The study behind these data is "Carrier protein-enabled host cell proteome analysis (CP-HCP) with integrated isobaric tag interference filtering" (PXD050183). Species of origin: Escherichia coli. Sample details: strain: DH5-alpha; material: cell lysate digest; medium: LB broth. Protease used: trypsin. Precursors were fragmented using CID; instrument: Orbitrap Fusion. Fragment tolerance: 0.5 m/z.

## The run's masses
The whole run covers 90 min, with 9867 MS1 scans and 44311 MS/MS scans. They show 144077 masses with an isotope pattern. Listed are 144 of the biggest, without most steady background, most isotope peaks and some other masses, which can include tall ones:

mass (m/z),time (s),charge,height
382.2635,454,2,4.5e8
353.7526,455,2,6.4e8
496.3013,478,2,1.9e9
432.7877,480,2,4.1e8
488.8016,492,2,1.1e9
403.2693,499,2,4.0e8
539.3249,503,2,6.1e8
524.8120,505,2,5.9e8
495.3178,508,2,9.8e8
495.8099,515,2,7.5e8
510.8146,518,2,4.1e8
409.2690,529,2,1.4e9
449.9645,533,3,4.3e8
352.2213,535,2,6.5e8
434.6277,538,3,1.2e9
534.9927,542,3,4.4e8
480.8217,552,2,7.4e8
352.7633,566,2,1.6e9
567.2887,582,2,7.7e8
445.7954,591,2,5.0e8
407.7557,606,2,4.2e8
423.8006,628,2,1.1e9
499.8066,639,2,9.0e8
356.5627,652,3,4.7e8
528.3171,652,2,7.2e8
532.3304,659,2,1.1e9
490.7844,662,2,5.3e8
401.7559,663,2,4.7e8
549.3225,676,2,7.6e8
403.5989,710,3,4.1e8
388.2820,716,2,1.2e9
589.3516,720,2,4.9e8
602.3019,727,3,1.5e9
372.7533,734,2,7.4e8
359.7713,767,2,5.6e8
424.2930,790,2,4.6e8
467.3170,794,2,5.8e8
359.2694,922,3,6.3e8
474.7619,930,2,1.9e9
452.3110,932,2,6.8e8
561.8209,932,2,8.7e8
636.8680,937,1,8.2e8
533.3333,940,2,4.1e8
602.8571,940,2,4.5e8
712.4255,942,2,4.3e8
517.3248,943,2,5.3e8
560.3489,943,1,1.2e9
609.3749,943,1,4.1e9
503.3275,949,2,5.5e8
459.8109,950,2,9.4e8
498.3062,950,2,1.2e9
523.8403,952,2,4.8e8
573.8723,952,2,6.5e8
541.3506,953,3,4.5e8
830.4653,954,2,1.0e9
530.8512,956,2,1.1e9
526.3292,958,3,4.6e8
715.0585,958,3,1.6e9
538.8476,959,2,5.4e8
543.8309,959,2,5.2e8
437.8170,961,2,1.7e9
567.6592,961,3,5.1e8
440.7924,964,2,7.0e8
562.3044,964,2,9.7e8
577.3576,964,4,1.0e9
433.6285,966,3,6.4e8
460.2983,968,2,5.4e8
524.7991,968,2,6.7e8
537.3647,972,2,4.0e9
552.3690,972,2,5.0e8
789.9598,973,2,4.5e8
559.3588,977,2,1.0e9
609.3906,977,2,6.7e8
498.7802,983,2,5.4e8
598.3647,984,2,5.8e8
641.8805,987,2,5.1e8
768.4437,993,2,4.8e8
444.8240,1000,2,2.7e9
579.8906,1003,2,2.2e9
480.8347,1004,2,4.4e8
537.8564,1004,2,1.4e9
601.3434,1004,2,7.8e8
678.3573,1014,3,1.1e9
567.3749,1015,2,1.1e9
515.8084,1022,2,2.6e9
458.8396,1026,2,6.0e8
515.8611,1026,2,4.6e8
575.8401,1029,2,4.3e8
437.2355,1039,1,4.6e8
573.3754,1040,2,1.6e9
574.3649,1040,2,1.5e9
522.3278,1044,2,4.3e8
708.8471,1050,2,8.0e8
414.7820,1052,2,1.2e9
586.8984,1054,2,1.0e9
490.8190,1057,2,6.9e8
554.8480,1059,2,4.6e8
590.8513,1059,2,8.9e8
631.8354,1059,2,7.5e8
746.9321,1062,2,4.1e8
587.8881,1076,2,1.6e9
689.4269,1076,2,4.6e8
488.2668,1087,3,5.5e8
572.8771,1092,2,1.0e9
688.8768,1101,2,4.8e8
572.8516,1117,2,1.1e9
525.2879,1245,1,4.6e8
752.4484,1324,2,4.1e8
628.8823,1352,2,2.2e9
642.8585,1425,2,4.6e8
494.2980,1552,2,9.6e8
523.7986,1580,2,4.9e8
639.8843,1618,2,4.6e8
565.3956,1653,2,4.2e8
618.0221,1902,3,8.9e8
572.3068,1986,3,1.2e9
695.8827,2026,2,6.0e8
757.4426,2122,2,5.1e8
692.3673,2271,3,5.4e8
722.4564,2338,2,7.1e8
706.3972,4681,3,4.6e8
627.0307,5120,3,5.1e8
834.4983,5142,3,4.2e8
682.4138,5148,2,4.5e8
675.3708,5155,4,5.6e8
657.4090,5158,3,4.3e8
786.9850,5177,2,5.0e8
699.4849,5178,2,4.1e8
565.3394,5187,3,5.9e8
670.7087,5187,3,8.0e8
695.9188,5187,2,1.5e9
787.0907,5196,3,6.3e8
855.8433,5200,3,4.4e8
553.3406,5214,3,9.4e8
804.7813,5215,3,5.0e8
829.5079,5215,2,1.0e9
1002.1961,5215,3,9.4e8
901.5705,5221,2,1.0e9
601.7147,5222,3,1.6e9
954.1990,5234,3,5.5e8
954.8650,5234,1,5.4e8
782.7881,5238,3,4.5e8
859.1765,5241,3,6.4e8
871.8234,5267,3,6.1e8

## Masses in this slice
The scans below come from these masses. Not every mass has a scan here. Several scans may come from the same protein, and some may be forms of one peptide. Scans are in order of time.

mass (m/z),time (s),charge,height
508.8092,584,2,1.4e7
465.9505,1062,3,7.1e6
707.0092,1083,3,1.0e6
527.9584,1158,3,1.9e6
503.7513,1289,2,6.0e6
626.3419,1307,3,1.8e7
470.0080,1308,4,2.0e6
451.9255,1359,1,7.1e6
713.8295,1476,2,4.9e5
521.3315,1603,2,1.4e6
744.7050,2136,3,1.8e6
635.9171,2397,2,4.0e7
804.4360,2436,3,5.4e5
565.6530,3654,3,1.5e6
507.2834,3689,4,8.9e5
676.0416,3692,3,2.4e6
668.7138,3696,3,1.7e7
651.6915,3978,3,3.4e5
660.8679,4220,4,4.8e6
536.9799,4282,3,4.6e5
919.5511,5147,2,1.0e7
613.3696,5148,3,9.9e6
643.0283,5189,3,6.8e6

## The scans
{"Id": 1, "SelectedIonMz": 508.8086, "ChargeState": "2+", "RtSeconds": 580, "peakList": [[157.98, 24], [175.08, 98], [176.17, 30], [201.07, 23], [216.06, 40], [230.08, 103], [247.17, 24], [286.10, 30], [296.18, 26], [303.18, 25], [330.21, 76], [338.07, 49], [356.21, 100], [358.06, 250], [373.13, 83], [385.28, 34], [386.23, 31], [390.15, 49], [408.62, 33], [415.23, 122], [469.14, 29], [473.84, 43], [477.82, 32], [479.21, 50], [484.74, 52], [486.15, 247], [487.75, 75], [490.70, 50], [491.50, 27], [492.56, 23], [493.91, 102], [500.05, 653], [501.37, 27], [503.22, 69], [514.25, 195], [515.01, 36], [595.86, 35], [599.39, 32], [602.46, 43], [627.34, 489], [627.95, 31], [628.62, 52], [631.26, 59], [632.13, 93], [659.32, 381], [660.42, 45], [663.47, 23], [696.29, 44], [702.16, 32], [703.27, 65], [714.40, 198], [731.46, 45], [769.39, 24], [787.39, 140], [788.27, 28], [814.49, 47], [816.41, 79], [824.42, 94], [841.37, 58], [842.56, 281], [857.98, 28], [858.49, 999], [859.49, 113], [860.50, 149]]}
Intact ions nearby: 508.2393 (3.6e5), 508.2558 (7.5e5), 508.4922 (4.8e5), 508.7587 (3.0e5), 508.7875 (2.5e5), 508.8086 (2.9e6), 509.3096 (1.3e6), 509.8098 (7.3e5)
Likeliest peptide: [+229.1629]-QGVISQR
Estimated probability: 99%
From: Universal stress protein E (uspE, P0AAC2)
Explained peaks:
175.08	y1+
286.10	y2-NH3+
303.18	y2+
358.06	b1+
373.13	y3-NH3+
390.15	y3+
415.23	b2+
486.15	a3+ or y4-NH3+
500.05	parent-H2O++
503.22	y4+
514.25	b3+
599.39	a4+
627.34	b4+
659.32	y6+
660.42	y6+ isotope
696.29	b5-H2O+
714.40	b5+
814.49	a6+
824.42	b6-H2O+
842.56	b6+

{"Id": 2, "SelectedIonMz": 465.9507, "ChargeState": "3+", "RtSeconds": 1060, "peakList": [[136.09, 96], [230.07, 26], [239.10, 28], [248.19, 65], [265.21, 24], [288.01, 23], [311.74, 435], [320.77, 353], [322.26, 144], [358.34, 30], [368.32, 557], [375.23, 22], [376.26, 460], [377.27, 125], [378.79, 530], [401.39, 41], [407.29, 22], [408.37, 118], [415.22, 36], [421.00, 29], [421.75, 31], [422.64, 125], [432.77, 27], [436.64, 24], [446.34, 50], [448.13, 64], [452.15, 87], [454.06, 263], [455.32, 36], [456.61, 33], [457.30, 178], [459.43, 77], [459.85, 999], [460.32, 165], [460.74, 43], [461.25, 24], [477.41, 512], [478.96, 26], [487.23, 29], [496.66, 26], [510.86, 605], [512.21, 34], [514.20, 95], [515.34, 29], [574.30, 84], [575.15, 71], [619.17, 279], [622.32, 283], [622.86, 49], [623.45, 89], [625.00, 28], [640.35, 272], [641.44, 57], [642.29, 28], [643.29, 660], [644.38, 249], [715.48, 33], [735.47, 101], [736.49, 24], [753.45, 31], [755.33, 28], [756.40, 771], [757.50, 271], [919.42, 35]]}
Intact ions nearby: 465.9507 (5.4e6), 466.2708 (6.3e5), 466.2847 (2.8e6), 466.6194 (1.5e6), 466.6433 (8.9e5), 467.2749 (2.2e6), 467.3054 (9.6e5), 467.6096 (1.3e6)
Likeliest peptide: [+229.1629]-ANVEIYTK[+229.1629]
Estimated probability: 99%
From: Glutaredoxin 3 (grxC, P0AC64)
Explained peaks:
136.09	immonium Y
239.10	y2++
320.77	y3++
322.26	b4++
368.32	y4-H2O++
376.26	y1+
378.79	b5++
415.22	b2+
477.41	y2+
510.86	b7++
514.20	b3+
515.34	b3+ isotope
622.32	y3-H2O+
640.35	y3+
641.44	y3+ isotope
643.29	b4+
644.38	b4+ isotope
735.47	y4-H2O+
736.49	y4-H2O+ isotope
753.45	y4+
756.40	b5+
757.50	b5+ isotope
919.42	b6+

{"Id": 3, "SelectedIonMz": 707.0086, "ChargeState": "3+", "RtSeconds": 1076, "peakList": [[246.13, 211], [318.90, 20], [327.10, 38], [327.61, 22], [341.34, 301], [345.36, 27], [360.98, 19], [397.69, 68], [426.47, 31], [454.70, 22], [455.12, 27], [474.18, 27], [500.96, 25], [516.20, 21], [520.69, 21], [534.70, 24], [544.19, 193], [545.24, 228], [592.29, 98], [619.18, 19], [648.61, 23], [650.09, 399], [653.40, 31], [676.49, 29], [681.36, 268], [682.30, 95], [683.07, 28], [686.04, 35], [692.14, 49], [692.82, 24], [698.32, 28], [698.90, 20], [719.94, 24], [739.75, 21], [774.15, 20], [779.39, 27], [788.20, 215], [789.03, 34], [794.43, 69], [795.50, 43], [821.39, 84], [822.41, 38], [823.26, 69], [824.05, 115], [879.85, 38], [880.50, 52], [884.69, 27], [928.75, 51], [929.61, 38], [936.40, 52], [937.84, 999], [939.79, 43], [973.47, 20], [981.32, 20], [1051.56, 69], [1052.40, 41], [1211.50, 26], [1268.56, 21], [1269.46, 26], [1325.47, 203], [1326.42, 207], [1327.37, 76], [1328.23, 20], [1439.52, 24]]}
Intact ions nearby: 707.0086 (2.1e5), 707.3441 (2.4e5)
Likeliest peptide: [+229.1629]-DAQHIGGC[+57.0215]DDLYALDAR
Estimated probability: 99%
From: Glutaredoxin 3 (grxC, P0AC64)
Explained peaks:
246.13	y2+
341.34	b4++
397.69	b5++
454.70	b7++
474.18	y4+
516.20	a3+
534.70	b8++
544.19	b3+
545.24	y5+
592.29	b9++ or y16+++
650.09	b10++
681.36	b4+
682.30	b4+ isotope
719.94	y13++
788.20	b12++ or y14++
794.43	b5+
795.50	b5+ isotope
821.39	y7+
822.41	y7+ isotope
879.85	b14++
936.40	y8+
937.84	b15++
1211.50	y10+
1268.56	y11+
1325.47	y12+
1326.42	y12+ isotope

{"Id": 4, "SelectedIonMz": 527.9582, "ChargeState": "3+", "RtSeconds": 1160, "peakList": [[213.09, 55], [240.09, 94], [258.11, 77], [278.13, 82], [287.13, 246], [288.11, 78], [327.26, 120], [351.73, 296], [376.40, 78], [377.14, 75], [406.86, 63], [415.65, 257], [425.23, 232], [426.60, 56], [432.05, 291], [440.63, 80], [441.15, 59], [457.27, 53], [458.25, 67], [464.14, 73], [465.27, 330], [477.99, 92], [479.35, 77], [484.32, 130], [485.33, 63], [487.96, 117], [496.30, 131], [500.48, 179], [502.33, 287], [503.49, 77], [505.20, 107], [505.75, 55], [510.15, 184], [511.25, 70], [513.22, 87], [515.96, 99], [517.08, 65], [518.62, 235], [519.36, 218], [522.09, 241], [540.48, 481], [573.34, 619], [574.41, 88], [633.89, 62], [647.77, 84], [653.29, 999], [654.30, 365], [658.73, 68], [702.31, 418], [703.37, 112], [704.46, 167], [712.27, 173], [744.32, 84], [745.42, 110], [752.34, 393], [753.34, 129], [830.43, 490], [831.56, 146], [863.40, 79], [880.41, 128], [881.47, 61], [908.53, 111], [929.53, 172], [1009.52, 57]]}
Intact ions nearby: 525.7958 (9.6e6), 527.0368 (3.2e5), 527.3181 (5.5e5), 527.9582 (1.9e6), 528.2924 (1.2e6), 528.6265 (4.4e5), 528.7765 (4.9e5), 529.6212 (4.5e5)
Likeliest peptide: [+229.1629]-GNTAEQVIDHLR
Estimated probability: 99%
From: Universal stress protein E (uspE, P0AAC2)
Explained peaks:
213.09	y3++
287.13	b1+
327.26	y5++
406.86	b6-H2O++
415.65	b6++
425.23	y3+
440.63	y7++
465.27	b7++
484.32	b3-H2O+
502.33	b3+
503.49	b3+ isotope
505.20	y8++
540.48	y4+
573.34	b4+
574.41	b4+ isotope
647.77	b10++
653.29	y5+
654.30	y5+ isotope
702.31	b5+
703.37	b5+ isotope
704.46	b11++
752.34	y6+
753.34	y6+ isotope
830.43	b6+
831.56	b6+ isotope
880.41	y7+
881.47	y7+ isotope
929.53	b7+
1009.52	y8+

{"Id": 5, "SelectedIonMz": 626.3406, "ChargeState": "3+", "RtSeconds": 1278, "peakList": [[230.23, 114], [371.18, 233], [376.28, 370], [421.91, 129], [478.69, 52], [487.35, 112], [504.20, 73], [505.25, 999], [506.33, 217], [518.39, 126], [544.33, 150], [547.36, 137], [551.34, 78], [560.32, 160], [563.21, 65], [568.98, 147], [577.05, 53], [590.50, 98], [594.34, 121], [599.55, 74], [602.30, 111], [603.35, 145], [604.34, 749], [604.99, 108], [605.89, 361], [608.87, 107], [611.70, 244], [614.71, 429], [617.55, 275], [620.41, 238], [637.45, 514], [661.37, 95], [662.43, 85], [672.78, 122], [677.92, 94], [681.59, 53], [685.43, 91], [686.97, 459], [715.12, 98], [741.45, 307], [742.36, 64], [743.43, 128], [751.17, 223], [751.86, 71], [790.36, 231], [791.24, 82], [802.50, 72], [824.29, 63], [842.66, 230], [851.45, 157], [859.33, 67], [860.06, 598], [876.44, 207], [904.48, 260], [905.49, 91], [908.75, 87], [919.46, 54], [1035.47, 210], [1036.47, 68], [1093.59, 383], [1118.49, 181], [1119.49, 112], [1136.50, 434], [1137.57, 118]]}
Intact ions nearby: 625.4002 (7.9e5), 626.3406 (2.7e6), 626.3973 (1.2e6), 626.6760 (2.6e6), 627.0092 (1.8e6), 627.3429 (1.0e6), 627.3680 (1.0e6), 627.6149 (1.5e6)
Likeliest peptide: [+229.1629]-FGINENMTHVEK[+229.1629]
Estimated probability: 99%
From: Universal stress protein E (uspE, P0AAC2)
Explained peaks:
371.18	y4++
376.28	y1+
421.91	y5++
487.35	y6++
505.25	y2+
506.33	y2+ isotope
518.39	b7++
544.33	y7++
547.36	b3+
568.98	b8++
604.34	y3+
608.87	y8++
620.41	parent-H2O+++
637.45	b9++
661.37	b4+
677.92	b10-H2O++
686.97	b10++
741.45	y4+
742.36	y4+ isotope
751.86	b11++
790.36	b5+
791.24	b5+ isotope
904.48	b6+
905.49	b6+ isotope
1035.47	b7+
1036.47	b7+ isotope
1118.49	b8-H2O+
1119.49	b8-H2O+ isotope
1136.50	b8+
1137.57	b8+ isotope

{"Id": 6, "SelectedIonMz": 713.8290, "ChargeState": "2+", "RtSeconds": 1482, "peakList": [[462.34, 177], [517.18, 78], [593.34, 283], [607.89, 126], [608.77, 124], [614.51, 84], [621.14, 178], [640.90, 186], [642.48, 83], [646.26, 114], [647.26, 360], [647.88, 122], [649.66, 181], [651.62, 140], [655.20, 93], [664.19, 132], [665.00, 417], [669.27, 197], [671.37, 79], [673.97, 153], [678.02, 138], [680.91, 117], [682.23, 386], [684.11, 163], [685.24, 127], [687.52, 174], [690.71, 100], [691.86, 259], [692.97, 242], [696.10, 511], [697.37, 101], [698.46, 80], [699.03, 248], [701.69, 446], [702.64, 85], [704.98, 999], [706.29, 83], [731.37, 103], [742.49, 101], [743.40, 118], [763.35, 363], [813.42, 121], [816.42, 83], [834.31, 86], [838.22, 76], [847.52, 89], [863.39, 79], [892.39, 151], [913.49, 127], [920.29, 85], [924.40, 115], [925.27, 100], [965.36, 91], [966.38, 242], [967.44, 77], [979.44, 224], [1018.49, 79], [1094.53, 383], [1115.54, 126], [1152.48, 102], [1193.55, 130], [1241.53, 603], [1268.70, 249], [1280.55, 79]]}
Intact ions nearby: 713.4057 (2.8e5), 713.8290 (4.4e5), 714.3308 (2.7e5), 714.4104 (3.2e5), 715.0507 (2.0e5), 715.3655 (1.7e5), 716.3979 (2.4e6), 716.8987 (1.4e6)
Likeliest peptide: no peptide assigned

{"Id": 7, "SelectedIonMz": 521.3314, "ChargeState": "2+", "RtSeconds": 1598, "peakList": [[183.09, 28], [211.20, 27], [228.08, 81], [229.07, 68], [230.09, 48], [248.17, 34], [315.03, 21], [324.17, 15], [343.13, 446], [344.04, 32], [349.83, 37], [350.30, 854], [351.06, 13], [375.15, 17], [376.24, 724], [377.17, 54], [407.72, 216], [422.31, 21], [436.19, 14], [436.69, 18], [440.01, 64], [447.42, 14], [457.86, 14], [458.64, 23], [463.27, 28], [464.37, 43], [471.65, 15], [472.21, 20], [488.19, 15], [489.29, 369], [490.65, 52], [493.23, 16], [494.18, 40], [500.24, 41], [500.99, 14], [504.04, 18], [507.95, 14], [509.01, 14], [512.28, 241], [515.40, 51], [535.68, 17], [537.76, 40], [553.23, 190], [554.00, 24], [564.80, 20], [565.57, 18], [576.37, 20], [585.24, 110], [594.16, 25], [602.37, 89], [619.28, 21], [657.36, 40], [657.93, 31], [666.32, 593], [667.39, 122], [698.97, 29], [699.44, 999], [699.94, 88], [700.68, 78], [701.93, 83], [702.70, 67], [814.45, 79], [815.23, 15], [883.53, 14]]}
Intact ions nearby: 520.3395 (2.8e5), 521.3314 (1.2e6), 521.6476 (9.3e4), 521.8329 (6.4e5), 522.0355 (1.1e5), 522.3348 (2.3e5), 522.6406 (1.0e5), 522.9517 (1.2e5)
Likeliest peptide: GGLDPLLK[+229.1629]
Estimated probability: 99%
From: Glutaredoxin 3 (grxC, P0AC64)
Explained peaks:
228.08	b3+
343.13	b4+
350.30	y4++
376.24	y1+
377.17	y1+ isotope
407.72	y5++
440.01	b5+
464.37	y6++
489.29	y2+
512.28	parent-H2O++
553.23	b6+
602.37	y3+
666.32	b7+
667.39	b7+ isotope
699.44	y4+
814.45	y5+

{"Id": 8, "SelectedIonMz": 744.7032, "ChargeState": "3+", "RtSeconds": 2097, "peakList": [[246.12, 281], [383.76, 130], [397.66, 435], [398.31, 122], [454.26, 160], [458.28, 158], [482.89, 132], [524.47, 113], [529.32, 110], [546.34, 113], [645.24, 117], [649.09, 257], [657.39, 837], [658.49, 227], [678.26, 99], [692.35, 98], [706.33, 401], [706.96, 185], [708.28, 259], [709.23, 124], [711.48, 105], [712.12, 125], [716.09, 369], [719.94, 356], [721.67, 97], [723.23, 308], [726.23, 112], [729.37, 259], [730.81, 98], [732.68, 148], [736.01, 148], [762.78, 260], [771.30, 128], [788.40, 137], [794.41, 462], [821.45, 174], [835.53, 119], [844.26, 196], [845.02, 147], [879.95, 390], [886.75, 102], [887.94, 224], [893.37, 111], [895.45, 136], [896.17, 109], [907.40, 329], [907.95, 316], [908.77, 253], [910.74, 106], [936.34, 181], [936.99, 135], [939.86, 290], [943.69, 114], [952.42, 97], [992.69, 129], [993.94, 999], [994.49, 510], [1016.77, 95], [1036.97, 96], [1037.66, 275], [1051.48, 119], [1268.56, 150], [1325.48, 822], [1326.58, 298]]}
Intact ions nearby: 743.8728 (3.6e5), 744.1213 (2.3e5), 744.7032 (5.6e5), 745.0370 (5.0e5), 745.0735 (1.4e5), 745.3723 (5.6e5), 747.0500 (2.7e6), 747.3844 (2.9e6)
Against scan 3, this peptide measures about 113.08 Da heavier. Shared peaks include that scan's y2+, y7+, y11+, y12+ and y13++. Shifted by that mass, divided by the ion's charge: that scan's b3+ to 657.39 (b4+ here), b4+ to 794.41 (b5+ here), b4++ to 397.66 (b5++ here), b5+ to 907.40 (b6+ here), b5++ to 454.26 (b6++ here).
Likeliest peptide: [+229.1629]-IDAQHIGGC[+57.0215]DDLYALDAR
Estimated probability: 99%
From: Glutaredoxin 3 (grxC, P0AC64)
Explained peaks:
246.12	y2+
397.66	b5++
454.26	b6++
458.28	b2+
482.89	b7++
529.32	b3+
649.09	b10++
657.39	b4+
658.49	b4+ isotope
706.33	b11++
708.28	y6+
709.23	y6+ isotope
719.94	y13++
762.78	b12++
788.40	y14++
794.41	b5+
821.45	y7+
835.53	b13-H2O++
879.95	b14++
887.94	y16++
907.40	b6+
993.94	b16++
1051.48	y9+
1268.56	y11+
1325.48	y12+
1326.58	y12+ isotope

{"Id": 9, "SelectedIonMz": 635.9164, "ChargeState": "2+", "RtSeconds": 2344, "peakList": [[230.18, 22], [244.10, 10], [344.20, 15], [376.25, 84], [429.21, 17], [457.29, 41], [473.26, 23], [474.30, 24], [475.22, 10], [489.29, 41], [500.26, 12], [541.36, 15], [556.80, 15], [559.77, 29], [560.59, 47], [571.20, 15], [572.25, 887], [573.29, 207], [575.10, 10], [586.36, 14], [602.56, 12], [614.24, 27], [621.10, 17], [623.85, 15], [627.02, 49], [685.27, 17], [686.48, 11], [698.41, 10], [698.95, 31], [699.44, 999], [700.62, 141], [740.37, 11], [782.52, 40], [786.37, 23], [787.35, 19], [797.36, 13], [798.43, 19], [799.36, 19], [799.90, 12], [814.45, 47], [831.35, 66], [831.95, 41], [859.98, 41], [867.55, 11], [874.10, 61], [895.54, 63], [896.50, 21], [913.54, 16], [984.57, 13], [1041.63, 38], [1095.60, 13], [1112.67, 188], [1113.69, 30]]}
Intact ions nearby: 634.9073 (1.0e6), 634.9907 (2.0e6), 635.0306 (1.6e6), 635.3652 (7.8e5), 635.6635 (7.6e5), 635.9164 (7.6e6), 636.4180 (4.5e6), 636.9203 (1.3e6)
Against scan 7, the neutral mass is about 229.17 Da heavier. The peaks in common include scan 7's y1+, y2+, y4+ and y5+. Moved by the same mass: scan 7's b3+ to 457.29, b4+ to 572.25, b6+ to 782.52, b7+ to 895.54.
Likeliest peptide: [+229.1629]-GGLDPLLK[+229.1629]
Estimated probability: 99%
From: Glutaredoxin 3 (grxC, P0AC64)
Explained peaks:
376.25	y1+
457.29	b3+
489.29	y2+
572.25	b4+
573.29	b4+ isotope
627.02	parent-H2O++
699.44	y4+
700.62	y4+ isotope
782.52	b6+
814.45	y5+
895.54	b7+
896.50	b7+ isotope

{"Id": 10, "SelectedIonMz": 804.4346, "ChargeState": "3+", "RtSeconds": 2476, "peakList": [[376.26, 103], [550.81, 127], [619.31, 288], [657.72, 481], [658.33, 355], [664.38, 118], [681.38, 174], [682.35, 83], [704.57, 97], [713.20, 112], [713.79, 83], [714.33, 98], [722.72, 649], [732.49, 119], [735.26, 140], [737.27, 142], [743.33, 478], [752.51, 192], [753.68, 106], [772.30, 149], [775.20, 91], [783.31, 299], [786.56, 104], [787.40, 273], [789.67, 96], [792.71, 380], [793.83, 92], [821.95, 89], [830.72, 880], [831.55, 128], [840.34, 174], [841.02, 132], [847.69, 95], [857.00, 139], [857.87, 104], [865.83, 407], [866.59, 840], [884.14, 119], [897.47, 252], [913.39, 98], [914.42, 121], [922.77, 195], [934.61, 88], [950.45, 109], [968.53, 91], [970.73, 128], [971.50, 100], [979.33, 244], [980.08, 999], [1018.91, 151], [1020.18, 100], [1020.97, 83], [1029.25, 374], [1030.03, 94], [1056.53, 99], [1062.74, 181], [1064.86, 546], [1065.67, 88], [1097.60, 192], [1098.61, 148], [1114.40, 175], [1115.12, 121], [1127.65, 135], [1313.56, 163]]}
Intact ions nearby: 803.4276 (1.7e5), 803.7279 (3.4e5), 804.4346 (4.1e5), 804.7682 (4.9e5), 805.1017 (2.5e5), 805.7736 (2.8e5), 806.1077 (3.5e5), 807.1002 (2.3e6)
Likeliest peptide: ALVAVNLASEEPYHNALNEK[+229.1629]
Estimated probability: 99%
From: Universal stress protein E (uspE, P0AAC2)
Explained peaks:
376.26	y1+
619.31	y3+
657.72	y9++
664.38	b7-NH3+
681.38	b7+
682.35	b7+ isotope
722.72	y10++
732.49	y4+
743.33	y18+++
752.51	b8+
753.68	b8+ isotope
830.72	y12++
840.34	b16++
865.83	y13++
922.77	y14++
968.53	b10+
979.33	y15++
1029.25	y16++
1064.86	y17++
1097.60	b11+
1098.61	b11+ isotope
1114.40	y18++

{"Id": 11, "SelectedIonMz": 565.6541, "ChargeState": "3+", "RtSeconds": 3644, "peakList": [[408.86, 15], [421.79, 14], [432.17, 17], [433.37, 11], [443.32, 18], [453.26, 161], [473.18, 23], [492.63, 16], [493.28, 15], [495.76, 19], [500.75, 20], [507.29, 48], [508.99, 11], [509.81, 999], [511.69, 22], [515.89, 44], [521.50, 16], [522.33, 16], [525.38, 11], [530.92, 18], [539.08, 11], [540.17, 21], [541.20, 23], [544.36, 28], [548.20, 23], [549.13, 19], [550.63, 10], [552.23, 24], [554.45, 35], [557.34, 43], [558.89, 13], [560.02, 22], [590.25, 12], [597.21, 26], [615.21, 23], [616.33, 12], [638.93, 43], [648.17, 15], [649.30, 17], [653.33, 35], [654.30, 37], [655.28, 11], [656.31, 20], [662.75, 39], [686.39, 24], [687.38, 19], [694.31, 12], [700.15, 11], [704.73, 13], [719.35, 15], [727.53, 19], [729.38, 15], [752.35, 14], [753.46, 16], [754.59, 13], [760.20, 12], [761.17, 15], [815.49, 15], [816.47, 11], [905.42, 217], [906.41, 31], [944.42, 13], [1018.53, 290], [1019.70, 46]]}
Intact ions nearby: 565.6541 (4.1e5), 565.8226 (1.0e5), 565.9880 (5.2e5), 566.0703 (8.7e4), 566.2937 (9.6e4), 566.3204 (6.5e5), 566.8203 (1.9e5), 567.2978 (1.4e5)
Relative to scan 4, the neutral mass is about 113.09 Da heavier. Recurring here: that scan's y4+ and y5+. Shifted by that mass: scan 4's b3+ to 615.21 (b4+ here), b4+ to 686.39 (b5+ here).
Likeliest peptide: [+229.1629]-LGNTAEQVIDHLR
Estimated probability: 85%
Close rivals: another sequence or form - 15%
From: Universal stress protein E (uspE, P0AAC2)
Explained peaks:
540.17	y4+
597.21	b4-H2O+
615.21	b4+
616.33	b4+ isotope
653.33	y5+
686.39	b5+

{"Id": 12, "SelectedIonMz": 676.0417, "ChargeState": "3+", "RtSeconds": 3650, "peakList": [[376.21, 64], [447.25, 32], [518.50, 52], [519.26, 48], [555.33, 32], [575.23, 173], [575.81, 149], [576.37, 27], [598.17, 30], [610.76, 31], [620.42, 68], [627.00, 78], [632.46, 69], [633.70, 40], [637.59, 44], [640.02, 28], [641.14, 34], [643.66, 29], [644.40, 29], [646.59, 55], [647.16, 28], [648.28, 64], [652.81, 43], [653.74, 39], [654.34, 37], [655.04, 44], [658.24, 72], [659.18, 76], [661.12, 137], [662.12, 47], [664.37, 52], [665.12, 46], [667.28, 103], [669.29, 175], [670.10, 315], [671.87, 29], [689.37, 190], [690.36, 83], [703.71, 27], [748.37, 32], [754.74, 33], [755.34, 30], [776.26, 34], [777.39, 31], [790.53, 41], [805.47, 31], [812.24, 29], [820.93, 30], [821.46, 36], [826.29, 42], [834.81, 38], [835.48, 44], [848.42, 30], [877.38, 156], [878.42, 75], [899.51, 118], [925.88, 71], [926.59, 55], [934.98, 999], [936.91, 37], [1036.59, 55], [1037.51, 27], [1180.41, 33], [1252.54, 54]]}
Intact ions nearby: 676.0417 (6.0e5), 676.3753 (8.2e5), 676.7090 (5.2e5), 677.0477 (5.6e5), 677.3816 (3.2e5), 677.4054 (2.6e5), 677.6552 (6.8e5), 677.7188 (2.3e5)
Likeliest peptide: [+229.1629]-GVSFQELPIDGNAAK[+229.1629] with a sodium ion in place of a proton (+21.982 Da); the site is not settled
Estimated probability: 90%
From: Glutaredoxin 3 (grxC, P0AC64)
Explained peaks:
376.21	y1+
447.25	y2+
575.23	y9++
620.42	b4+
632.46	y4+
640.02	y10++
669.29	b10++
689.37	y5+
690.36	y5+ isotope
748.37	b5+
820.93	y13++
877.38	b6+
878.42	b6+ isotope
1036.59	y8+
1037.51	y8+ isotope

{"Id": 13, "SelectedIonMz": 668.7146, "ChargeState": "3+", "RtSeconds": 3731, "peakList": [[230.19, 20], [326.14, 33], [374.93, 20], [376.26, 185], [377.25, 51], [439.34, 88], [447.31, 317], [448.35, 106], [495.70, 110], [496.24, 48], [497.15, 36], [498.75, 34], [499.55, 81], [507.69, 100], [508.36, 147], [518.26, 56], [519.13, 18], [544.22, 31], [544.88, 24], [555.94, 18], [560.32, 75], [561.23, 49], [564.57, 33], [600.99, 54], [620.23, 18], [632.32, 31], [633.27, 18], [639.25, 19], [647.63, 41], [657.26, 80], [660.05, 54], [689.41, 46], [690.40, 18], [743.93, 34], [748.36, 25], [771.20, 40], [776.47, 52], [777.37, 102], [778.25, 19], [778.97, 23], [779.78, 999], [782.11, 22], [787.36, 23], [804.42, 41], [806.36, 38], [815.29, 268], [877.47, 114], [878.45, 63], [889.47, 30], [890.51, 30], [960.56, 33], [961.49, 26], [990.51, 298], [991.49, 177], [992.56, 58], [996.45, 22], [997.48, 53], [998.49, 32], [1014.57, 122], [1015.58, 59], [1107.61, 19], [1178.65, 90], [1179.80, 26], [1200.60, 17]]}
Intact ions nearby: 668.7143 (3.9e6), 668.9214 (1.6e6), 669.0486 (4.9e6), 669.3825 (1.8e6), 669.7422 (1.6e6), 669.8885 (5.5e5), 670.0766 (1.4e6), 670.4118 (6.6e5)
Against scan 12, this peptide measures about 21.98 Da lighter. Recurring here: that scan's b5+, b6+, y1+, y2+, y4+ and y5+. Moved by the same mass, divided by the ion's charge: scan 12's y8+ to 1014.57, y9++ to 564.57.
Likeliest peptide: [+229.1629]-GVSFQELPIDGNAAK[+229.1629]
Estimated probability: 99%
From: Glutaredoxin 3 (grxC, P0AC64)
Explained peaks:
376.26	y1+
377.25	y1+ isotope
439.34	b6++
447.31	y2+
448.35	y2+ isotope
495.70	b7++
507.69	y8++
518.26	y3+
519.13	y3+ isotope
564.57	y9++
600.99	b9++
632.32	y4+
689.41	y5+
690.40	y5+ isotope
743.93	b12++
748.36	b5+
779.78	b13++
787.36	y6-NH3+
804.42	y6+
815.29	b14++
877.47	b6+
878.45	b6+ isotope
990.51	b7+
991.49	b7+ isotope
1014.57	y8+
1015.58	y8+ isotope
1200.60	b9+

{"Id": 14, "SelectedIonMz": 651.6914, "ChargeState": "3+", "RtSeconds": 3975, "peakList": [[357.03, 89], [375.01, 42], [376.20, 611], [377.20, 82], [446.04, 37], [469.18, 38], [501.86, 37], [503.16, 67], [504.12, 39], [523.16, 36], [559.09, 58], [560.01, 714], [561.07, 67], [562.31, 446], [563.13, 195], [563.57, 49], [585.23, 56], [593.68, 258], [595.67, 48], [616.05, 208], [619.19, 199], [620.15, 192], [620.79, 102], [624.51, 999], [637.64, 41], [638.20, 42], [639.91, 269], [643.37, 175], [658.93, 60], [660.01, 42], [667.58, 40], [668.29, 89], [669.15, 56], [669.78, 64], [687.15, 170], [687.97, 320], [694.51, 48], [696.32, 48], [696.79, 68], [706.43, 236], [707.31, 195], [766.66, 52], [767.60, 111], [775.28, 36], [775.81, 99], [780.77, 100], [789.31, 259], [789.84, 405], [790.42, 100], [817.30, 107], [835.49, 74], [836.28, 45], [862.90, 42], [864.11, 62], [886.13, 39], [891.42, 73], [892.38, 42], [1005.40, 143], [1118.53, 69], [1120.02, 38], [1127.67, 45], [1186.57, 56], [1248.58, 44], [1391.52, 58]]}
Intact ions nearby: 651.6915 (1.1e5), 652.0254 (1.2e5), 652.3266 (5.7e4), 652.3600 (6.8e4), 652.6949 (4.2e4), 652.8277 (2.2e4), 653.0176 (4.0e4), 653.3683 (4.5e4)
Likeliest peptide: [+229.1629]-YQQLENLESGWK[+229.1629]
Estimated probability: 99%
From: Macrodomain Ter protein (matP, P0A8N1)
Explained peaks:
376.20	y1+
377.20	y1+ isotope
560.01	b7++
562.31	y2+
563.13	y2+ isotope
619.19	y3+
624.51	b8++
658.93	b9-H2O++
668.29	b9++
687.15	b10-H2O++
696.32	b10++
706.43	y4+
789.84	b11++
817.30	y5-H2O+
835.49	y5+
891.42	b5+
892.38	b5+ isotope
1005.40	b6+
1118.53	b7+
1391.52	b10+

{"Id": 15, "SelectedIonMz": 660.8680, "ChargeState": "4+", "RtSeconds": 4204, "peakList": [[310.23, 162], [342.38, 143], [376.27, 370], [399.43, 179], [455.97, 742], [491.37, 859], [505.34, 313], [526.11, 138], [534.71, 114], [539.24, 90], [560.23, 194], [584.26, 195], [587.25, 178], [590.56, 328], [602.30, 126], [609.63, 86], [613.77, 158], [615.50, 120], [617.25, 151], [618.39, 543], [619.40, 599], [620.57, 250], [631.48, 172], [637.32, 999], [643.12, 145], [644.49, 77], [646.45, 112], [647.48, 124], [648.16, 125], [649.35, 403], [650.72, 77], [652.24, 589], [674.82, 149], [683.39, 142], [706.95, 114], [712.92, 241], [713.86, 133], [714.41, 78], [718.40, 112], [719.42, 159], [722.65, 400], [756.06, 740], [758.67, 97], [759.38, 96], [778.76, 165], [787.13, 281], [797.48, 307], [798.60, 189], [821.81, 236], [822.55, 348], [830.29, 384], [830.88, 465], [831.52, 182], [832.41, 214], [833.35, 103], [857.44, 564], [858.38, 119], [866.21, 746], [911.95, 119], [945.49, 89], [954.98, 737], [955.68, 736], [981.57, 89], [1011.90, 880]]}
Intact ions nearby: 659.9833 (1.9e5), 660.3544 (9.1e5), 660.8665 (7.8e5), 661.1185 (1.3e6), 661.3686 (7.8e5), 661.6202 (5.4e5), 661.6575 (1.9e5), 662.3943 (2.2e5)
Compared with scan 10, the neutral mass is about 229.16 Da heavier. The peaks in common include that scan's y1+, y3+, y10++, y12++ and y13++. Shifted by that mass, divided by the ion's charge: scan 10's b8+ to 981.57, b16++ to 954.98.
Likeliest peptide: [+229.1629]-ALVAVNLASEEPYHNALNEK[+229.1629]
Estimated probability: 99%
From: Universal stress protein E (uspE, P0AAC2)
Explained peaks:
310.23	y3++
376.27	y1+
505.34	y2+
584.26	b4+
590.56	b10-H2O++
602.30	y3-NH3+
615.50	y14+++
619.40	y3+
620.57	y3+ isotope
683.39	b5+
714.41	y4-H2O+
722.65	y10++
787.13	y11++
797.48	b6+
798.60	b6+ isotope
830.88	y12++
866.21	y13++
954.98	b16++
981.57	b8+
1011.90	b17++

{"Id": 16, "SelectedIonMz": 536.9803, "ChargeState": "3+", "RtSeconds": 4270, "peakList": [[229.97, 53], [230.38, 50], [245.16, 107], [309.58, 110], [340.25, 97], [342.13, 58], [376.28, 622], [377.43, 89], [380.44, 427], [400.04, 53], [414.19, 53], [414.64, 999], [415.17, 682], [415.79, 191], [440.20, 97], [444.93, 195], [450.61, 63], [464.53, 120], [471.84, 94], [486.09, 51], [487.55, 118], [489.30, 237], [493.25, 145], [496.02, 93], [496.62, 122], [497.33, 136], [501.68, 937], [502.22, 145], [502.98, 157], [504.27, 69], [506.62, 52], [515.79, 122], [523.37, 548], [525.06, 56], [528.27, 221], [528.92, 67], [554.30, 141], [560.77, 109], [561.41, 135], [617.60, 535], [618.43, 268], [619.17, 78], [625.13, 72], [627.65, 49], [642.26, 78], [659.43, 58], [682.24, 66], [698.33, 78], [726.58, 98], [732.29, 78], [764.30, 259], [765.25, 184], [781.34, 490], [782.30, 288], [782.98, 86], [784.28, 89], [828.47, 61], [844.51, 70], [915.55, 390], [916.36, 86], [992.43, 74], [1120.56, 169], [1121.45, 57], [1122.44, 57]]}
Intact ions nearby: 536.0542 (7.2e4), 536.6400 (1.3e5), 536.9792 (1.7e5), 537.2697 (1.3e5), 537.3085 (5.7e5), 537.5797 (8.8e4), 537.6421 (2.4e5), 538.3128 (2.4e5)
Likeliest peptide: YYLNAGVPIEIK[+229.1629]
Estimated probability: 99%
From: Universal stress protein E (uspE, P0AAC2)
Explained peaks:
245.16	y2++
376.28	y1+
377.43	y1+ isotope
414.64	y5++
440.20	b3+
464.53	y6++
489.30	y2+
493.25	y7++
496.62	b9++
528.27	y8++
554.30	b4+
560.77	b10++
617.60	b11++
618.43	y3+
682.24	b6+
781.34	b7+
782.30	b7+ isotope
828.47	y5+
1120.56	b10+
1121.45	b10+ isotope

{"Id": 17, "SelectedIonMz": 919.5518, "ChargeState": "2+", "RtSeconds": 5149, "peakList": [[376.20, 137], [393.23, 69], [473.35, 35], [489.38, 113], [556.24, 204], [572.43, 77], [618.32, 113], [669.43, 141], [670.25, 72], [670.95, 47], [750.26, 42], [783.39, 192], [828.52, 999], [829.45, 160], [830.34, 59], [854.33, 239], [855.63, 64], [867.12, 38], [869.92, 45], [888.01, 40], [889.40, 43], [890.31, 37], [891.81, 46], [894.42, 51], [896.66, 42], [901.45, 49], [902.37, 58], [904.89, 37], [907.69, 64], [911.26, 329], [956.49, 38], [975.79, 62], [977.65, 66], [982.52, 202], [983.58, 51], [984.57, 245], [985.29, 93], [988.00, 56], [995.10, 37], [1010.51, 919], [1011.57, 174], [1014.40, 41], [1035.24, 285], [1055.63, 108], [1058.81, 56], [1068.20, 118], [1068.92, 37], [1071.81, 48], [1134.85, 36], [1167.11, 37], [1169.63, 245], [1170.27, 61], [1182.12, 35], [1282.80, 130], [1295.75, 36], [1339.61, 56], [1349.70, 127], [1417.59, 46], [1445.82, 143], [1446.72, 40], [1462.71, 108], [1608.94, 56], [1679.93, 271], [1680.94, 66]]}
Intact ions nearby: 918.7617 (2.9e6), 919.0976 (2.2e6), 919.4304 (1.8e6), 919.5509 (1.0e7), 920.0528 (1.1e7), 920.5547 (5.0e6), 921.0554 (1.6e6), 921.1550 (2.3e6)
Compared with scan 16, this peptide measures about 229.17 Da heavier. Recurring here: scan 16's y1+, y2+, y3+ and y5+. Moved by the same mass: that scan's b3+ to 669.43, b4+ to 783.39, b7+ to 1010.51, b10+ to 1349.70.
Likeliest peptide: [+229.1629]-YYLNAGVPIEIK[+229.1629]
Estimated probability: 99%
From: Universal stress protein E (uspE, P0AAC2)
Explained peaks:
376.20	y1+
393.23	b1+
489.38	y2+
556.24	b2+
618.32	y3+
669.43	b3+
670.25	b3+ isotope
783.39	b4+
828.52	y5+
829.45	y5+ isotope
854.33	b5+
894.42	b6-NH3+
982.52	a7+
984.57	y7+
1010.51	b7+
1011.57	b7+ isotope
1055.63	y8+
1169.63	y9+
1282.80	y10+
1349.70	b10+
1445.82	y11+
1446.72	y11+ isotope
1462.71	b11+

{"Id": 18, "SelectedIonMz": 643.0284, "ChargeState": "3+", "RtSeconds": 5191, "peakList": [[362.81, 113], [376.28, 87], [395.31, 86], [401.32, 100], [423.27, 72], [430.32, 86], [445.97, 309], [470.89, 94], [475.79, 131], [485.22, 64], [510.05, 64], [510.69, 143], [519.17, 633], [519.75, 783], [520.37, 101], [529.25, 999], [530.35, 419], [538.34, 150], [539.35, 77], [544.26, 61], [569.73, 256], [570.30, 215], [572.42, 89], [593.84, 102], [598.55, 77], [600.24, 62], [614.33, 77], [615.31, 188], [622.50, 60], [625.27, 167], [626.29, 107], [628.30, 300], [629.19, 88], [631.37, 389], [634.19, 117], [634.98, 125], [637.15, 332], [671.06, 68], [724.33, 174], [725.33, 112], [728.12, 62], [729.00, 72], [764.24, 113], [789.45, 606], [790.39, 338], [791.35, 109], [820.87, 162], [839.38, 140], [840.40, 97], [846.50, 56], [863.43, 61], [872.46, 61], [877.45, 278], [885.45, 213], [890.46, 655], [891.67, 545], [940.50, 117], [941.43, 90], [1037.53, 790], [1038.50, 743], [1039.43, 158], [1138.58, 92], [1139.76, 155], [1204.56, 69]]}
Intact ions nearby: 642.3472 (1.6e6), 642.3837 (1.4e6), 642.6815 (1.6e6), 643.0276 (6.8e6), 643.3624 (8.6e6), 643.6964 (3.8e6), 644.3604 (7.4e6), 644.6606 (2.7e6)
Likeliest peptide: [+229.1629]-EAVIFTPTDWHLLR
Estimated probability: 99%
From: Universal stress protein E (uspE, P0AAC2)
Explained peaks:
362.81	y5++
395.31	b5++
401.32	y3+
430.32	b2+
470.89	y7++
485.22	b7-H2O++
519.75	y8++
529.25	b3+
530.35	b3+ isotope
538.34	y4+
569.73	y9++
614.33	a4+
637.15	parent-H2O+++
724.33	y5+
764.24	b11++
789.45	b5+
790.39	b5+ isotope
820.87	b12++
839.38	y6+
840.40	y6+ isotope
872.46	b6-H2O+
877.45	b13++
890.46	b6+
940.50	y7+
941.43	y7+ isotope
1037.53	y8+
1138.58	y9+

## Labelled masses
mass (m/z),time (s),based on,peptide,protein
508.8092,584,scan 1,[+229.1629]-QGVISQR,uspE
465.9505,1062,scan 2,[+229.1629]-ANVEIYTK[+229.1629],grxC
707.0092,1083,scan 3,[+229.1629]-DAQHIGGC[+57.0215]DDLYALDAR,grxC
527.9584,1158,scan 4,[+229.1629]-GNTAEQVIDHLR,uspE
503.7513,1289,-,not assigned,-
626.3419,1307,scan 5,[+229.1629]-FGINENMTHVEK[+229.1629],uspE
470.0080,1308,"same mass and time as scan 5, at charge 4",[+229.1629]-FGINENMTHVEK[+229.1629],uspE
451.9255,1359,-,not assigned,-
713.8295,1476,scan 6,not assigned,-
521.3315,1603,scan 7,GGLDPLLK[+229.1629],grxC
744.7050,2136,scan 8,[+229.1629]-IDAQHIGGC[+57.0215]DDLYALDAR,grxC
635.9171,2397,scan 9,[+229.1629]-GGLDPLLK[+229.1629],grxC
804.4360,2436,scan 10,ALVAVNLASEEPYHNALNEK[+229.1629],uspE
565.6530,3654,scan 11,[+229.1629]-LGNTAEQVIDHLR,uspE
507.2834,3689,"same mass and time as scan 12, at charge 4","[+229.1629]-GVSFQELPIDGNAAK[+229.1629] plus a sodium ion in place of a proton (+21.982 Da), site not determined",grxC
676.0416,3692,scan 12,[+229.1629]-GVSFQELPIDGNAAK[+229.1629] + a sodium ion in place of a proton (+21.982 Da) (site open),grxC
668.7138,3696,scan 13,[+229.1629]-GVSFQELPIDGNAAK[+229.1629],grxC
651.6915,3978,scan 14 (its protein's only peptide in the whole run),[+229.1629]-YQQLENLESGWK[+229.1629],matP (rests on one peptide)
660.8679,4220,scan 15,[+229.1629]-ALVAVNLASEEPYHNALNEK[+229.1629],uspE
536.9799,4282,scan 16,YYLNAGVPIEIK[+229.1629],uspE
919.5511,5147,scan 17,[+229.1629]-YYLNAGVPIEIK[+229.1629],uspE
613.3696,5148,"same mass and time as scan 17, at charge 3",[+229.1629]-YYLNAGVPIEIK[+229.1629],uspE
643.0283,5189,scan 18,[+229.1629]-EAVIFTPTDWHLLR,uspE

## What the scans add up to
- Scans 1, 4, 5, 10, 11, 15, 16, 17 and 18: 7 peptides of Universal stress protein E (uspE, P0AAC2). These scans cover residues 62-68, 78-89, 123-136, 156-175, 236-247 and 281-293 of its 316 residues.
- Scans 2, 3, 7, 8, 9, 12 and 13: 5 peptides of Glutaredoxin 3 (grxC, P0AC64). These scans cover residues 2-9, 26-40 and 58-83 of its 83 residues.